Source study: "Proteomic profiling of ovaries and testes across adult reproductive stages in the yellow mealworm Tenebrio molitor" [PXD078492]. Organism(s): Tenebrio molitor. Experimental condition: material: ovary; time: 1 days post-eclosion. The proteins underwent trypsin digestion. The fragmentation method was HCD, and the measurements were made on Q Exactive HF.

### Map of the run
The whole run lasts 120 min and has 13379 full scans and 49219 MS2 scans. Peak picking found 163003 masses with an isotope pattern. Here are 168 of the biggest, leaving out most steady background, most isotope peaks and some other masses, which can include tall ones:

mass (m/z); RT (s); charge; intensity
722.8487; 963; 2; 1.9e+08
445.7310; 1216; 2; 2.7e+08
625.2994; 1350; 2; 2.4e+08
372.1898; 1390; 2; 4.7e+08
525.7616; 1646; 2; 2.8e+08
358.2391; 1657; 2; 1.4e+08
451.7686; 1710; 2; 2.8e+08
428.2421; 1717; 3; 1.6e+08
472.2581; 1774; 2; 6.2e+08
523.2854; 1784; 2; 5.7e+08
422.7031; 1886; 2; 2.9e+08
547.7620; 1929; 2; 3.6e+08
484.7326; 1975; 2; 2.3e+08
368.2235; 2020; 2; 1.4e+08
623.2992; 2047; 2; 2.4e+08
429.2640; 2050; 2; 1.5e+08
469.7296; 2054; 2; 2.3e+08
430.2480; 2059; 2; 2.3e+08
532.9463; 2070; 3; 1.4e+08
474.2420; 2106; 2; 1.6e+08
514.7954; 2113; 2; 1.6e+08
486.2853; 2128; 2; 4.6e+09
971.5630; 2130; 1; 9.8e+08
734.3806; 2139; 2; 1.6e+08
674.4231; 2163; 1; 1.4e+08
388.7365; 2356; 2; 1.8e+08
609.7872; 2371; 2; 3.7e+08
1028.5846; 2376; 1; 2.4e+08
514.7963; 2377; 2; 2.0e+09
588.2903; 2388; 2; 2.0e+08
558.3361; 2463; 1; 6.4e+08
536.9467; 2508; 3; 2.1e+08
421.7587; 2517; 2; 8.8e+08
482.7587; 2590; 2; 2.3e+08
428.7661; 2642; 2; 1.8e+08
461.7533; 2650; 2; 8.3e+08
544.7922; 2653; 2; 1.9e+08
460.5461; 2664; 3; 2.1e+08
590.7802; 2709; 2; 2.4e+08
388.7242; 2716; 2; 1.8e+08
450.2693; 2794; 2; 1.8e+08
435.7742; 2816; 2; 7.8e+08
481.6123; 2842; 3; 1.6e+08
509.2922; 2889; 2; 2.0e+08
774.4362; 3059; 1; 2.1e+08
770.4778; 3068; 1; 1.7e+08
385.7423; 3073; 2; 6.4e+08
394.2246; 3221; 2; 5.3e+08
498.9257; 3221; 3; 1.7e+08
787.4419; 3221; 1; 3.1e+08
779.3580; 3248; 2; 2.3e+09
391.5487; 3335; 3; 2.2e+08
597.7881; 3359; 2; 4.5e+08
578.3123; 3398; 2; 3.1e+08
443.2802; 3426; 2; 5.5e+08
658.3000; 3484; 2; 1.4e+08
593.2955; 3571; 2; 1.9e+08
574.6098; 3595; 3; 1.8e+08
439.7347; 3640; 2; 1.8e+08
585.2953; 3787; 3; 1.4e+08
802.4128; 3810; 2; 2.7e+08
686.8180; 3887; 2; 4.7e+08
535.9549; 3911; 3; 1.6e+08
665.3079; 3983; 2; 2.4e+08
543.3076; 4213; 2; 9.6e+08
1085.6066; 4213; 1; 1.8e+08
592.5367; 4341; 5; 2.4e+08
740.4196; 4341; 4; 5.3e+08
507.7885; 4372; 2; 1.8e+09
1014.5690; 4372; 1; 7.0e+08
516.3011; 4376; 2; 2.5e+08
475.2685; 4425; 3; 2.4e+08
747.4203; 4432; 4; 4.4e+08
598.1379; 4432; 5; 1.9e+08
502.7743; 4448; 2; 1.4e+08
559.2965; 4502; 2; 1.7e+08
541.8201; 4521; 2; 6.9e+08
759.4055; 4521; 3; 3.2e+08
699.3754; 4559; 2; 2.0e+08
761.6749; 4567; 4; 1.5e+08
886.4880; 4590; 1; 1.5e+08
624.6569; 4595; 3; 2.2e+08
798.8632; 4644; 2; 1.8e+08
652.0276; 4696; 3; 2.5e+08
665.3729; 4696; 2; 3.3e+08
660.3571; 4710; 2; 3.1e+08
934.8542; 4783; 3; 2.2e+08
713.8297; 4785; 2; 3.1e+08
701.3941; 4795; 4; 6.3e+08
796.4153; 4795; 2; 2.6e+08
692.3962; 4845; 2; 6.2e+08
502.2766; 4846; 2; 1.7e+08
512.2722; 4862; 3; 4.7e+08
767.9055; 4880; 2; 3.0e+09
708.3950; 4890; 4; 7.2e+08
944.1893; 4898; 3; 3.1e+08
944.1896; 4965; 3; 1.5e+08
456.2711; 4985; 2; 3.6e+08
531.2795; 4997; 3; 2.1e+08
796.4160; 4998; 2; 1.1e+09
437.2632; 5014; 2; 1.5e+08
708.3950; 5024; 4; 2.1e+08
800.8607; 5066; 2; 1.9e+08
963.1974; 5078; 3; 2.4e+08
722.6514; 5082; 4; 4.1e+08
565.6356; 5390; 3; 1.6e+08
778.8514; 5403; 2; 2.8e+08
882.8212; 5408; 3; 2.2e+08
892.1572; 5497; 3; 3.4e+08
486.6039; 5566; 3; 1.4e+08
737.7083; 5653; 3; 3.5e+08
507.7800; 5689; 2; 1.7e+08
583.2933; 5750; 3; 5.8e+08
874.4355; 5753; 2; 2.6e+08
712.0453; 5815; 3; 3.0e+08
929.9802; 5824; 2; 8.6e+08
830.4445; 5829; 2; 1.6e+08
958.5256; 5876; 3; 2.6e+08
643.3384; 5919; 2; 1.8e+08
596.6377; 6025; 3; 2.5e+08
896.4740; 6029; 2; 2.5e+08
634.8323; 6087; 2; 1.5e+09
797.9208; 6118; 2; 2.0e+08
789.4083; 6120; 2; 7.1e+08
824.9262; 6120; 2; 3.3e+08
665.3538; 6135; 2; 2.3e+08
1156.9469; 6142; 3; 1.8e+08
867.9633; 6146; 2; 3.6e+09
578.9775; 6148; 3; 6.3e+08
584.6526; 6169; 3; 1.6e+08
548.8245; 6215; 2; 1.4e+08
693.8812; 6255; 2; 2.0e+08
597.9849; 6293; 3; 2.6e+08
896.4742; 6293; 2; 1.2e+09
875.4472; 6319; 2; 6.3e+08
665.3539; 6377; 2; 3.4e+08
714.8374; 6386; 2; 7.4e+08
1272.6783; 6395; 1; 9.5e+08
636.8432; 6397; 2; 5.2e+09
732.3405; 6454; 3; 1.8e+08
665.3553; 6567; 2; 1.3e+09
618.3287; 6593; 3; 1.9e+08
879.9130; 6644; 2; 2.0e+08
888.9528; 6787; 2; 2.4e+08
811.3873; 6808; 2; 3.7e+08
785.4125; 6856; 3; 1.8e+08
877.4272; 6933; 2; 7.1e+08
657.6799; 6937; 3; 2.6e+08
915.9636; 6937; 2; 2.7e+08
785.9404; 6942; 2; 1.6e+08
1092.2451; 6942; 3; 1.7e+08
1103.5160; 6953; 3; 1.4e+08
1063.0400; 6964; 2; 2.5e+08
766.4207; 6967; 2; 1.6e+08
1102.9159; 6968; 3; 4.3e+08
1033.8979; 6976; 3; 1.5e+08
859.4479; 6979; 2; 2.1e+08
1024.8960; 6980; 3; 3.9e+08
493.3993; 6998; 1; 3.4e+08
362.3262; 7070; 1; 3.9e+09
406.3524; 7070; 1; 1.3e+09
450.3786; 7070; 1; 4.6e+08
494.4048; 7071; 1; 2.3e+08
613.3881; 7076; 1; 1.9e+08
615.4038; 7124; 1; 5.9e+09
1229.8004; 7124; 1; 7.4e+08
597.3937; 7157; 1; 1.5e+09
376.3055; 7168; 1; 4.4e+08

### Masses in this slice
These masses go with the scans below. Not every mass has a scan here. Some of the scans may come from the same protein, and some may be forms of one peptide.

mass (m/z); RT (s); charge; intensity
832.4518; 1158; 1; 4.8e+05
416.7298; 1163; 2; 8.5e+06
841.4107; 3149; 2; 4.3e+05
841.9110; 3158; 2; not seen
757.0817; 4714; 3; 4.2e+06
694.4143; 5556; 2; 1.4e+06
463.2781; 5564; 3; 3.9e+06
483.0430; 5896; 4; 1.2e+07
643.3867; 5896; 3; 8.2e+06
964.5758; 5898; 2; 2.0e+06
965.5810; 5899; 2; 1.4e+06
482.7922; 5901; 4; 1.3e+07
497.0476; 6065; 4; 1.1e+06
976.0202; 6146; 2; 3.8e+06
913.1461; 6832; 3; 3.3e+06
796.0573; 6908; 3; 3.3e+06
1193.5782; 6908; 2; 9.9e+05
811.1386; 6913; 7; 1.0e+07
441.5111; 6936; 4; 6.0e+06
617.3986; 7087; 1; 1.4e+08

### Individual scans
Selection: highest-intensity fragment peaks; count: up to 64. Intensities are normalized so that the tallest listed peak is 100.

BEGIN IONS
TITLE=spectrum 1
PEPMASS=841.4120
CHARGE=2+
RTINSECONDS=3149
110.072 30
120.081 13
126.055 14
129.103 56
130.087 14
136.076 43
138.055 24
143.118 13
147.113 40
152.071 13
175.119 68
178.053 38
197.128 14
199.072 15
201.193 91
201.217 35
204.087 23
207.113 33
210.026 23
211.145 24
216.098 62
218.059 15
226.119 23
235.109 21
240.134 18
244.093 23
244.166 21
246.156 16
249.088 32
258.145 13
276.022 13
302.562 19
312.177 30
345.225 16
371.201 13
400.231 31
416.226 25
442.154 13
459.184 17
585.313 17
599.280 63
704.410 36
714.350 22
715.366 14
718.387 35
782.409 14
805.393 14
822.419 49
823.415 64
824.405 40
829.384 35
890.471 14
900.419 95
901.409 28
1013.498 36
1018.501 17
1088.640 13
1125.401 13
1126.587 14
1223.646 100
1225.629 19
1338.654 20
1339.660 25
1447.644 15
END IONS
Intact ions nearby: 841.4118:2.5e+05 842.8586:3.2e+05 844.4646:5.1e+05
Fragment assignments:
175.12: y1
199.07: b2-NH3
216.10: b2
400.23: y3
442.15: b4-NH3
459.18: b4
585.31: y5
714.35: y6
782.41: b7
829.38: y7
900.42: y8
1013.50: y9
1126.59: y10
1223.65: y11
1338.65: y12
1339.66: y12 13C
ID: SQQDPLIADENAPQR [99%]
Source protein: Peptide-N(4)-(N-acetyl-beta-glucosaminyl)asparagine amidase (GEV33_011103, A0A8J6LA29)

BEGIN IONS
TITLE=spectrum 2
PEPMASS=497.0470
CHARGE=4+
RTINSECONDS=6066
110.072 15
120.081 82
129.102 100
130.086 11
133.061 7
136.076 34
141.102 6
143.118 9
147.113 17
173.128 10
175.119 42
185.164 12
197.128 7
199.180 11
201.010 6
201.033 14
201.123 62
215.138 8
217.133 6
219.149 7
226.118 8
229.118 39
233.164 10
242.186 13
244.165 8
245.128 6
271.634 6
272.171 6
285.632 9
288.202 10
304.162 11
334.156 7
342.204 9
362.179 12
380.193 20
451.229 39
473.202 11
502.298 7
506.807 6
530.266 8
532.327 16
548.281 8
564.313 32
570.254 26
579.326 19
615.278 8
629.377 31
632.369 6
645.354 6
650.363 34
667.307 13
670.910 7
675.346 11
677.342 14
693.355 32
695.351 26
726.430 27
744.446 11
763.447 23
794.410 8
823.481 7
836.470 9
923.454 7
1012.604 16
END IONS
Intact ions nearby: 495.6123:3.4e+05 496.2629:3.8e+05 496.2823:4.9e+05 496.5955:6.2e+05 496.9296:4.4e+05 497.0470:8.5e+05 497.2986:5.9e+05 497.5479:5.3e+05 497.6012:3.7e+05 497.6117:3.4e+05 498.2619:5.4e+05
Fragment assignments:
120.08: immonium F
129.10: a1
130.09: y1-NH3
147.11: y1
242.19: a2
342.20: int(LDL)
506.81: y9^2
645.35: b5
670.91: y12^2
744.45: y13^2
1012.60: y9
ID: [Carbamidomethyl]-VLDLFTVKPIDKEGIIK [30%]
Source protein: Trehalase (GEV33_004509, A0A8J6HRE5), if the peptide is right

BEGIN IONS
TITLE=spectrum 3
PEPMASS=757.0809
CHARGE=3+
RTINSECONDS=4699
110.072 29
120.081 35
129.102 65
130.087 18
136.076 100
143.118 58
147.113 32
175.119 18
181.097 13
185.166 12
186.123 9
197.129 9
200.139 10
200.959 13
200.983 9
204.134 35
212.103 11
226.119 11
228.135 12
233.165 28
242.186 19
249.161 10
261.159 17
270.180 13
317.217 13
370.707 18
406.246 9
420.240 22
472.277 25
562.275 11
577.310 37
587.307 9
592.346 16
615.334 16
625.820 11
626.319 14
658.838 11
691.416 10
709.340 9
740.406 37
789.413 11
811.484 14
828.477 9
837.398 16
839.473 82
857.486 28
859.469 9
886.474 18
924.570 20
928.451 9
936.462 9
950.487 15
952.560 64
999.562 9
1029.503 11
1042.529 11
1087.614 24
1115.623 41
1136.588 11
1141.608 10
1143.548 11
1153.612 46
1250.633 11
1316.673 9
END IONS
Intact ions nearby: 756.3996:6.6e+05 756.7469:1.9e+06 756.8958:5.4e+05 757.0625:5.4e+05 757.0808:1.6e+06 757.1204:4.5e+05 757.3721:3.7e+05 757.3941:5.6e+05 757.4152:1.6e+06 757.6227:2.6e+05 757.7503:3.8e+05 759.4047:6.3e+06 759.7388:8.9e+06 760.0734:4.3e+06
Fragment assignments:
110.07: immonium H
120.08: immonium F
129.10: y1-H2O
130.09: y1-NH3
136.08: immonium Y
147.11: y1
186.12: y2-H2O
197.13: int(PV)
204.13: y2
212.10: int(PN)
317.22: y3
370.71: b7^2
420.24: b8^2
562.28: int(PNNHV)
577.31: y10^2
592.35: y5
658.84: y11^2
691.42: y6
709.34: int(PNNHVF)
740.41: b7
789.41: b14^2
811.48: a8
828.48: y7
839.47: b8
924.57: a9
952.56: b9
1115.62: b10
1136.59: y10-NH3
1153.61: y10
1316.67: y11
ID: TNRPVTAVIYPNNHVFQIGK with an M+1 precursor [99%]
Source protein: Trehalase (GEV33_004509, A0A8J6HRE5)

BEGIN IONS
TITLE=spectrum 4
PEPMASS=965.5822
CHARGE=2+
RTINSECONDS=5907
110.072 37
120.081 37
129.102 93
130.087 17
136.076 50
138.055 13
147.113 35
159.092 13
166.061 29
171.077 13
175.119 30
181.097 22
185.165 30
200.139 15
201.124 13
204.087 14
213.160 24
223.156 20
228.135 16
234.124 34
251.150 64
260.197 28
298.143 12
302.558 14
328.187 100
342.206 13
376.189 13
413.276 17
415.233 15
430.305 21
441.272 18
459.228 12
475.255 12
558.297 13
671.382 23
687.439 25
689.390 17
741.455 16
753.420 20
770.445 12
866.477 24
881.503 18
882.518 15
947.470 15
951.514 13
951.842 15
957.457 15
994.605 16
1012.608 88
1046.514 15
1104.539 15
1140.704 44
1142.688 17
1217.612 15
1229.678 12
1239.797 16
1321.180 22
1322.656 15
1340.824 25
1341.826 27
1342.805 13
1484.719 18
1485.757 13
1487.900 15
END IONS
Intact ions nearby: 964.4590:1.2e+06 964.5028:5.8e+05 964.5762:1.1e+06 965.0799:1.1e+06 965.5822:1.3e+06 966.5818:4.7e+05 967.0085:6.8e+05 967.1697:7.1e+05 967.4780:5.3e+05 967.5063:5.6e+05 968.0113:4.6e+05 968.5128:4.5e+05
Fragment assignments:
120.08: immonium F
129.10: y1-H2O
130.09: y1-NH3
147.11: y1
185.17: a2
213.16: b2
260.20: y2
328.19: b3
342.21: int(LDL)
376.19: int(DLF)
413.28: y4-NH3
430.31: y4
441.27: b4
671.38: b6-H2O
687.44: y6
689.39: b6
770.45: b7-H2O
882.52: b16-H2O^2
994.61: y9-H2O
1012.61: y9
1140.70: y10
1340.82: y12
1341.83: y12 13C
1487.90: y13
ID: VLDLFTVKPIDKEGIIK with an M+2 precursor [99%]
Source protein: Trehalase (GEV33_004509, A0A8J6HRE5)

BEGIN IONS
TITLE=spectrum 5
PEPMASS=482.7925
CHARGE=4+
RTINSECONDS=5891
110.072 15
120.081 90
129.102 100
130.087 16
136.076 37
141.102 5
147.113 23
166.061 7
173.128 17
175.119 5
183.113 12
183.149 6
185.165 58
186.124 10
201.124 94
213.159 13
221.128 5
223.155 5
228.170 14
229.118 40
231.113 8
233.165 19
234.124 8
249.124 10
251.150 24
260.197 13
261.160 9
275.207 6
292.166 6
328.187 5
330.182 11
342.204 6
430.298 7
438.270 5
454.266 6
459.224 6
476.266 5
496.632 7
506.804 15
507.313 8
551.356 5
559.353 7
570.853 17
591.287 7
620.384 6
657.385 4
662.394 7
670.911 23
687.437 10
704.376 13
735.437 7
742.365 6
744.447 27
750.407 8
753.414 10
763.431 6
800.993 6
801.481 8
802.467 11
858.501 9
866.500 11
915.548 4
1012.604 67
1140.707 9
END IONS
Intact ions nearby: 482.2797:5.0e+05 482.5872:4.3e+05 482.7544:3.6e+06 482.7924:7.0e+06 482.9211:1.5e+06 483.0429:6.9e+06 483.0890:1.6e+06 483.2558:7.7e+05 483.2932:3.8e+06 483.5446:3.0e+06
Fragment assignments:
120.08: immonium F
129.10: y1-H2O
130.09: y1-NH3
147.11: y1
173.13: int(TV-CO)
183.11: int(TV-H2O)
185.17: a2
201.12: int(TV)
213.16: b2
221.13: int(FT-CO)
228.17: int(VK)
229.12: int(LD)
231.11: int(FT-H2O)
233.17: int(LF-CO)
249.12: int(FT)
260.20: y2
261.16: int(LF)
328.19: b3
342.20: int(LDL)
430.30: y4
454.27: int(KPID)
496.63: y13^3
506.80: y9^2
507.31: b9^2
559.35: y5
570.85: y10^2
620.38: y11^2
662.39: y12-NH3^2
670.91: y12^2
687.44: y6
735.44: y13-H2O^2
744.45: y13^2
800.99: y14^2
802.47: y7
858.50: y15^2
915.55: y8
1012.60: y9
1140.71: y10
ID: VLDLFTVKPIDKEGIIK [99%]
Source protein: Trehalase (GEV33_004509, A0A8J6HRE5)

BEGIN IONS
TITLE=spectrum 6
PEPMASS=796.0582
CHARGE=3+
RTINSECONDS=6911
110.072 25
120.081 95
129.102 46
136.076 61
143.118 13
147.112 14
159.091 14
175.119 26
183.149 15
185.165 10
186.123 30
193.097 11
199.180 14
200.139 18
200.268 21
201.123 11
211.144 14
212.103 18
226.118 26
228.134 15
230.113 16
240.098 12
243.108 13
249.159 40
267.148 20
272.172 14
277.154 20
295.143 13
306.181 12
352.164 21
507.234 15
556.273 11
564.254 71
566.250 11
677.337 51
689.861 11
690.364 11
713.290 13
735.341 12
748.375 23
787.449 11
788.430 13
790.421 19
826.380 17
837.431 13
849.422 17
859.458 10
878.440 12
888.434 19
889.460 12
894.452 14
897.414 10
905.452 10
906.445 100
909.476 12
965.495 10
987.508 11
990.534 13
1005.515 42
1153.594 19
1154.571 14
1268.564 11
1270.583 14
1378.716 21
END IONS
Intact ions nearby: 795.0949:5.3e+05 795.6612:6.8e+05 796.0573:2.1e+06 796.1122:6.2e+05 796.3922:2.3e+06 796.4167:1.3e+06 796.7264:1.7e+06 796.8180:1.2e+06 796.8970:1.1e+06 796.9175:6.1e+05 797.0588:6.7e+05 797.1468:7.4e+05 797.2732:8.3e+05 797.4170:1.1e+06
Fragment assignments:
120.08: immonium F
136.08: immonium Y
175.12: y1
200.14: int(NL-CO)
212.10: int(GTA-H2O)
228.13: int(NL)
230.11: int(GTA)
243.11: int(QN)
249.16: a2
277.15: b2
507.23: y4
564.25: y5
677.34: y6
713.29: b5
748.38: y7
826.38: b6
837.43: y16^2
849.42: y8
888.43: y9-H2O
897.41: b7
906.45: y9
987.51: y10-H2O
1005.52: y10
1268.56: b10
ID: YIEC[Carbamidomethyl]FIAEQNLVGTAIGATC[Carbamidomethyl]R [99%]
Source protein: Trehalase (GEV33_004509, A0A8J6HRE5)

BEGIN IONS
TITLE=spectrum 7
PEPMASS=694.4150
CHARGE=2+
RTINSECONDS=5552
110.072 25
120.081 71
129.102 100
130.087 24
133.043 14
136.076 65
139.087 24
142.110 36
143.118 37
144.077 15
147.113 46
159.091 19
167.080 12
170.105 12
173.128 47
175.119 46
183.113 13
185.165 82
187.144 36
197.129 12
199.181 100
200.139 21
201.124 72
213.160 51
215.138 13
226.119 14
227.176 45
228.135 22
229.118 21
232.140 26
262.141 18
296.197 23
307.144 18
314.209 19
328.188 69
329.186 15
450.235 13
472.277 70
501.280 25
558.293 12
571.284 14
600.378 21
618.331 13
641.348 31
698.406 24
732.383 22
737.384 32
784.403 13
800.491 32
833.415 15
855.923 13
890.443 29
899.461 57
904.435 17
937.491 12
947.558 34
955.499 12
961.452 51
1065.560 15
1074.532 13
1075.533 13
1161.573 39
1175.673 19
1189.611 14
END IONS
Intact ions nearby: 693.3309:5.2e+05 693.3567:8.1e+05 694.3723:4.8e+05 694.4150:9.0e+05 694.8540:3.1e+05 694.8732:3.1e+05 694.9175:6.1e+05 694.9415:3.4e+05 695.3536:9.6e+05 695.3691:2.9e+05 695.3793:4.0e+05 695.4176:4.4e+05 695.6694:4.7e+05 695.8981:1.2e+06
Relative to scan 5, the neutral mass is about 540.33 Da lighter. Recurring here: scan 5's b2, b3 and y1. Shifted by that mass: scan 5's y7 to 262.14 (y2 here), y9 to 472.28 (y4 here), y10 to 600.38 (y5 here).
Fragment assignments:
120.08: immonium F
129.10: y1-H2O
130.09: y1-NH3
147.11: y1
185.17: a2
213.16: b2
262.14: y2
328.19: b3
472.28: y4
600.38: y5
800.49: y7
947.56: y8
1175.67: y10
ID: VLDLFTVKPIDK [99%]
Source protein: Trehalase (GEV33_004509, A0A8J6HRE5)

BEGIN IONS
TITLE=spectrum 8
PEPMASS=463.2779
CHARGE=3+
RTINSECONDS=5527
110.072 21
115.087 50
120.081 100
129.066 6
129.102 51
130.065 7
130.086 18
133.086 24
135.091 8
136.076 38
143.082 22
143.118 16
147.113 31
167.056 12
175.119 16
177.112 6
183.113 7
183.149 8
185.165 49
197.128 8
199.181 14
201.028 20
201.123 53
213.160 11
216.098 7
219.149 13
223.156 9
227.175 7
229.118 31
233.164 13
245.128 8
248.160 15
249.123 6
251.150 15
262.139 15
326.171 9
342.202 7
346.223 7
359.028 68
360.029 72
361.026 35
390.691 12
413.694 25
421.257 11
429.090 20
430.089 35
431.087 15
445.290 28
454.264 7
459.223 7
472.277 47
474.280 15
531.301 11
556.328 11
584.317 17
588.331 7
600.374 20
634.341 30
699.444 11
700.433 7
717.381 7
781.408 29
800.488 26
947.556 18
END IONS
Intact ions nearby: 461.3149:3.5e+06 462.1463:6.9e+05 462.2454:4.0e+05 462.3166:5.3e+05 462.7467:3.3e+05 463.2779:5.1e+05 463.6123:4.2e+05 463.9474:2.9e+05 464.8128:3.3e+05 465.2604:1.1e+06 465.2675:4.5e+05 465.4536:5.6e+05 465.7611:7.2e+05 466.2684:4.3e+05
The same neutral mass as scan 7, in a different charge state and at about the same time. The peaks in common include scan 7's b2, y1, y2, y4, y5, y7 and y8.
Fragment assignments:
120.08: immonium F
129.10: y1-H2O
130.09: y1-NH3
147.11: y1
185.17: a2
213.16: b2
262.14: y2
326.17: int(PID)
342.20: int(LDL)
454.26: y4-H2O
472.28: y4
474.28: y8^2
588.33: b5
600.37: y5
699.44: y6
800.49: y7
947.56: y8
ID: VLDLFTVKPIDK [99%]
Source protein: Trehalase (GEV33_004509, A0A8J6HRE5)

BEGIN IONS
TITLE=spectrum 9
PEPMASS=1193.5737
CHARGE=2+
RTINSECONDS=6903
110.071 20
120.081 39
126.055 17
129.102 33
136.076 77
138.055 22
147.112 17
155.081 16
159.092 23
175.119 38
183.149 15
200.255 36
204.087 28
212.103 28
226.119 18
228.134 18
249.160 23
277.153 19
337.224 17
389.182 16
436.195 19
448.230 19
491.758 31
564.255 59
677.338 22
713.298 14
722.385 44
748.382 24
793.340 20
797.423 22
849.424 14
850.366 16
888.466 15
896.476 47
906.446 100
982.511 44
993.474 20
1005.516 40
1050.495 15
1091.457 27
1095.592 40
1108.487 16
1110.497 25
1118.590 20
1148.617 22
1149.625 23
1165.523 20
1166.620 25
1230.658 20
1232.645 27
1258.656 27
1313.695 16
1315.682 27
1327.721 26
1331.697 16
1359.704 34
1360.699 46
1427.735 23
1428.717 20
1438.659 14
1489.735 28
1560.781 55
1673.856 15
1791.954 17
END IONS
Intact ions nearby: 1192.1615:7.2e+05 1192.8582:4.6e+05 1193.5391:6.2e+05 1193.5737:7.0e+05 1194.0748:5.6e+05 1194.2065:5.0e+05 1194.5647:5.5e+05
The same neutral mass as scan 6, in a different charge state and at about the same time. Shared peaks include that scan's b5, y1, y5, y6, y7, y8, y9 and y10.
Fragment assignments:
120.08: immonium F
136.08: immonium Y
175.12: y1
249.16: a2
277.15: b2
436.20: y3
564.26: y5
677.34: y6
713.30: b5
748.38: y7
849.42: y8
906.45: y9
1005.52: y10
1118.59: y11
1232.65: y12
1360.70: y13
1489.74: y14
1560.78: y15
1673.86: y16
ID: YIEC[Carbamidomethyl]FIAEQNLVGTAIGATC[Carbamidomethyl]R [90%]
Source protein: Trehalase (GEV33_004509, A0A8J6HRE5)

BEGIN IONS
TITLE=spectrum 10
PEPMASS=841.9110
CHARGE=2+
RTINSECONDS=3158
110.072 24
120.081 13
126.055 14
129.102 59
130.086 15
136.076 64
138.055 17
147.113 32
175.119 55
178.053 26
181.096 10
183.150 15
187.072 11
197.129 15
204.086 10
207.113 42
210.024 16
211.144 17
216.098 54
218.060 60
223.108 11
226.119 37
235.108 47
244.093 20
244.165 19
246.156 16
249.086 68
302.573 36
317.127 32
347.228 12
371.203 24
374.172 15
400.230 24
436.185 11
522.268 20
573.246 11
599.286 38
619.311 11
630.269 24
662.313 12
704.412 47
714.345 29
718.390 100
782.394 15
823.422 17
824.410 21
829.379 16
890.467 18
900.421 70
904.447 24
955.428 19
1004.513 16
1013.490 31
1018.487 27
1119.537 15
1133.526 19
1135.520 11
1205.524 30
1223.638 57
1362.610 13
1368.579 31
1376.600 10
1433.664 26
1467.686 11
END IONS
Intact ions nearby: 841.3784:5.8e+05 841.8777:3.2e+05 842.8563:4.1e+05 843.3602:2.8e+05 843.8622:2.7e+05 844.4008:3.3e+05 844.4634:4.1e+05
Fragment assignments:
175.12: y1
216.10: b2
400.23: y3
714.35: y6
782.39: b7
829.38: y7
900.42: y8
1013.49: y9
1223.64: y11
1362.61: b13-NH3
ID: SQQDPLIADENAPQR with an M+1 precursor [99%]
Source protein: Peptide-N(4)-(N-acetyl-beta-glucosaminyl)asparagine amidase (GEV33_011103, A0A8J6LA29)

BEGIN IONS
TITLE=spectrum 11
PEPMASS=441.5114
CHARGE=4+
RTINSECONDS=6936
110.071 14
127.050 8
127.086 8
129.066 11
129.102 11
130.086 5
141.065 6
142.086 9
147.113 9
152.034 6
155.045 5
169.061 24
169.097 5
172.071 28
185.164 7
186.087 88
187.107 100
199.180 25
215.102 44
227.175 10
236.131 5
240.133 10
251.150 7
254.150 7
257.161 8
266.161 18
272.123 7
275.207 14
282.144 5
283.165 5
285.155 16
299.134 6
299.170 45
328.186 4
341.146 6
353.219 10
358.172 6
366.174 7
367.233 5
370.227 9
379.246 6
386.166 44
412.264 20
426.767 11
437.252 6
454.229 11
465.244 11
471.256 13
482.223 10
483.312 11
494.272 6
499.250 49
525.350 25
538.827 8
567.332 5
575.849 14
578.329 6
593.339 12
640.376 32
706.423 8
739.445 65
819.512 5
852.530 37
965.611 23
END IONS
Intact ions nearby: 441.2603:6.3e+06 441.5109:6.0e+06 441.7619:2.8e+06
Fragment assignments:
110.07: immonium H
129.10: y1-H2O
130.09: y1-NH3
147.11: y1
370.23: y7^2
379.25: y3-H2O
426.77: y8^2
437.25: y4-NH3
483.31: y9^2
739.45: y7
852.53: y8
965.61: y9
ID: DLKPDNLLITALGHIK with an M+2 precursor [40%] or DLKPDN[Deamidated]LLITALGHIK with an M+1 precursor [25%]
Either deamidation, or the instrument picked a heavier isotope.
Source protein: Trehalase (GEV33_004509, A0A8J6HRE5), if the peptide is right

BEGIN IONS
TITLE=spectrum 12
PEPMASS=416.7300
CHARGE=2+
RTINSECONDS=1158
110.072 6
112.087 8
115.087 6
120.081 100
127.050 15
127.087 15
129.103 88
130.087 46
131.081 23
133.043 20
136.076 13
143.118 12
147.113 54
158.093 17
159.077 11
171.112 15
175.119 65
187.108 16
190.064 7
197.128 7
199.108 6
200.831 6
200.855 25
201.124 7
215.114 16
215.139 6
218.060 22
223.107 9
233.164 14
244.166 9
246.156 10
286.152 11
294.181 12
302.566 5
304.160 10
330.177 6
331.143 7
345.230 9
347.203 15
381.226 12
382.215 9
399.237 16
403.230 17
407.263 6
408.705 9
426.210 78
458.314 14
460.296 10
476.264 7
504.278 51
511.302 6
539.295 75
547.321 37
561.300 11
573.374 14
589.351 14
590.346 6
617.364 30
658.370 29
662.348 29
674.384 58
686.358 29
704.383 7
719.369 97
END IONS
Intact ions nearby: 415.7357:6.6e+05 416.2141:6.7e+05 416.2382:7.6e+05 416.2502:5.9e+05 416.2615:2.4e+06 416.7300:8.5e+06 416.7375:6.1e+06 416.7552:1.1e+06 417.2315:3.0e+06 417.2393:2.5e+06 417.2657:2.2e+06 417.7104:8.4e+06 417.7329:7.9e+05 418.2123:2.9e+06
Fragment assignments:
112.09: immonium R-NH3
143.12: a2
158.09: y1-NH3
171.11: b2
175.12: y1
330.18: y3-NH3
347.20: y3
547.32: y5
662.35: y6
719.37: y7
ID: IGDSIATR [99%]
Source protein: Trehalase (GEV33_004509, A0A8J6HRE5)

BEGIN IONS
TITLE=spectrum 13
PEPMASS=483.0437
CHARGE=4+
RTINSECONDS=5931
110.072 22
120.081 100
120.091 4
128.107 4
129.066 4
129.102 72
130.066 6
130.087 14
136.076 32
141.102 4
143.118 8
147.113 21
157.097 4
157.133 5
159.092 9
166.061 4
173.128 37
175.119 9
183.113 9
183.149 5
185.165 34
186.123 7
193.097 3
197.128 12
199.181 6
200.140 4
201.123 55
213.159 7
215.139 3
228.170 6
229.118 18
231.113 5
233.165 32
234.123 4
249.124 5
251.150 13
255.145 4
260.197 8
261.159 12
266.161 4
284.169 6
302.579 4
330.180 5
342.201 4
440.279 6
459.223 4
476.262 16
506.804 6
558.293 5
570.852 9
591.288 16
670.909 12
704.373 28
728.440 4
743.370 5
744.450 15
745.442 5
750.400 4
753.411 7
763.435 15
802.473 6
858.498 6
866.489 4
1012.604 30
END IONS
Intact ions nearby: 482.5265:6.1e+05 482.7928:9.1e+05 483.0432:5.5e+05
Fragment assignments:
120.08: immonium F
129.10: y1-H2O
130.09: y1-NH3
147.11: y1
185.17: a2
213.16: b2
260.20: y2
342.20: int(LDL)
506.80: y9^2
570.85: y10^2
670.91: y12^2
744.45: y13^2
802.47: y7
858.50: y15^2
1012.60: y9
ID: VLDLFTVKPIDKEGIIK with an M+1 precursor [99%]
Source protein: Trehalase (GEV33_004509, A0A8J6HRE5)

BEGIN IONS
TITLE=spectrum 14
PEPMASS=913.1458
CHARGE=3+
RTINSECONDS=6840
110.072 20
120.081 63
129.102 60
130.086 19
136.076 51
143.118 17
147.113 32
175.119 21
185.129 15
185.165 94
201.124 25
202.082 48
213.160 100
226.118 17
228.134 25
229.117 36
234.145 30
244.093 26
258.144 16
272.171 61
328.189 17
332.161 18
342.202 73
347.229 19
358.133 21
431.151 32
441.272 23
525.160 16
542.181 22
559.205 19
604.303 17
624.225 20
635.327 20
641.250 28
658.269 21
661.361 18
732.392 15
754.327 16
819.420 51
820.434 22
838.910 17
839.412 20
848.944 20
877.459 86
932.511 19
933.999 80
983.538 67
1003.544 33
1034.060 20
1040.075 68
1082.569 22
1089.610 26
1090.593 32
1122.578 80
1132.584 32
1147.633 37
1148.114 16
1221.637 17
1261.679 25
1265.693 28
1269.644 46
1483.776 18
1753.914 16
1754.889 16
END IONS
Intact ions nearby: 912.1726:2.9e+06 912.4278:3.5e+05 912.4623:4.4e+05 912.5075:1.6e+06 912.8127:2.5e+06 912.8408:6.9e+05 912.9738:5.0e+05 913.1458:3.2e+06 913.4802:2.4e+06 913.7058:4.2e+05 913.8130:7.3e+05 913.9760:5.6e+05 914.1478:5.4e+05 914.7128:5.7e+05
Fragment assignments:
110.07: immonium H
129.10: y1-H2O
130.09: y1-NH3
147.11: y1
185.13: int(AI)
185.17: int(VL-CO)
201.12: int(VT)
202.08: b2
213.16: int(VL)
228.13: int(QV)
234.15: y2
244.09: int(DQ)
258.14: int(GVT)
347.23: y3
358.13: int(NDQ)
431.15: b4
542.18: b5-NH3
559.21: b5
635.33: y12^2
641.25: b6-NH3
732.39: y7
819.42: y8
820.43: y16^2
848.94: y17^2
877.46: y18^2
932.51: y9
934.00: y19^2
983.54: y20^2
1003.54: y10
1040.08: y21^2
1089.61: y22^2
1122.58: b23-NH3^2
1132.58: y11
1269.64: y12
1483.78: y14
1753.91: y18
ID: SNNDQVLVIGGGVTLHEAISAANELSK with an M+1 precursor [99%]
Source protein: Trehalase (GEV33_004509, A0A8J6HRE5)

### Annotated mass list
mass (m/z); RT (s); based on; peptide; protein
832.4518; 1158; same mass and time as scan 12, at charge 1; IGDSIATR; Trehalase (A0A8J6HRE5)
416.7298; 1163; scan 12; IGDSIATR; Trehalase (A0A8J6HRE5)
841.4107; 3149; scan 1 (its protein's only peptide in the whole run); SQQDPLIADENAPQR; Peptide-N(4)-(N-acetyl-beta-glucosaminyl)asparagine amidase (A0A8J6LA29) (rests on one peptide)
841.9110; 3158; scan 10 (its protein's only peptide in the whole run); SQQDPLIADENAPQR with an M+1 precursor; Peptide-N(4)-(N-acetyl-beta-glucosaminyl)asparagine amidase (A0A8J6LA29) (rests on one peptide)
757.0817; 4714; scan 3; TNRPVTAVIYPNNHVFQIGK with an M+1 precursor; Trehalase (A0A8J6HRE5)
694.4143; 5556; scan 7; VLDLFTVKPIDK; Trehalase (A0A8J6HRE5)
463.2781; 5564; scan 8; VLDLFTVKPIDK; Trehalase (A0A8J6HRE5)
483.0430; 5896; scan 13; VLDLFTVKPIDKEGIIK with an M+1 precursor; Trehalase (A0A8J6HRE5)
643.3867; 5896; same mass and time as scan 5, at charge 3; VLDLFTVKPIDKEGIIK; Trehalase (A0A8J6HRE5)
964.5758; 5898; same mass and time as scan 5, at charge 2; VLDLFTVKPIDKEGIIK; Trehalase (A0A8J6HRE5)
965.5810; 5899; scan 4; VLDLFTVKPIDKEGIIK with an M+2 precursor; Trehalase (A0A8J6HRE5)
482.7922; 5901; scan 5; VLDLFTVKPIDKEGIIK; Trehalase (A0A8J6HRE5)
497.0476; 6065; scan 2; [Carbamidomethyl]-VLDLFTVKPIDKEGIIK (only a guess); Trehalase (A0A8J6HRE5), if the peptide is right
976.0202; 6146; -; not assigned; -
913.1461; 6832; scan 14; SNNDQVLVIGGGVTLHEAISAANELSK with an M+1 precursor; Trehalase (A0A8J6HRE5)
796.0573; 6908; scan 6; YIEC[Carbamidomethyl]FIAEQNLVGTAIGATC[Carbamidomethyl]R; Trehalase (A0A8J6HRE5)
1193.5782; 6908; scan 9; YIEC[Carbamidomethyl]FIAEQNLVGTAIGATC[Carbamidomethyl]R; Trehalase (A0A8J6HRE5)
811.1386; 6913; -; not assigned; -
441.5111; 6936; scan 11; DLKPDNLLITALGHIK with an M+2 precursor (only a guess); Trehalase (A0A8J6HRE5), if the peptide is right
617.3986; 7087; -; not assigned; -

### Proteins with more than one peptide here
- Scans 3, 4, 5, 6, 7, 8, 9, 12, 13 and 14: 6 peptides of Trehalase (GEV33_004509, A0A8J6HRE5). These scans cover residues 317-324, 365-385, 478-497, 504-530 and 537-553 of its 3579 residues. Scans 2 and 11 may belong here too.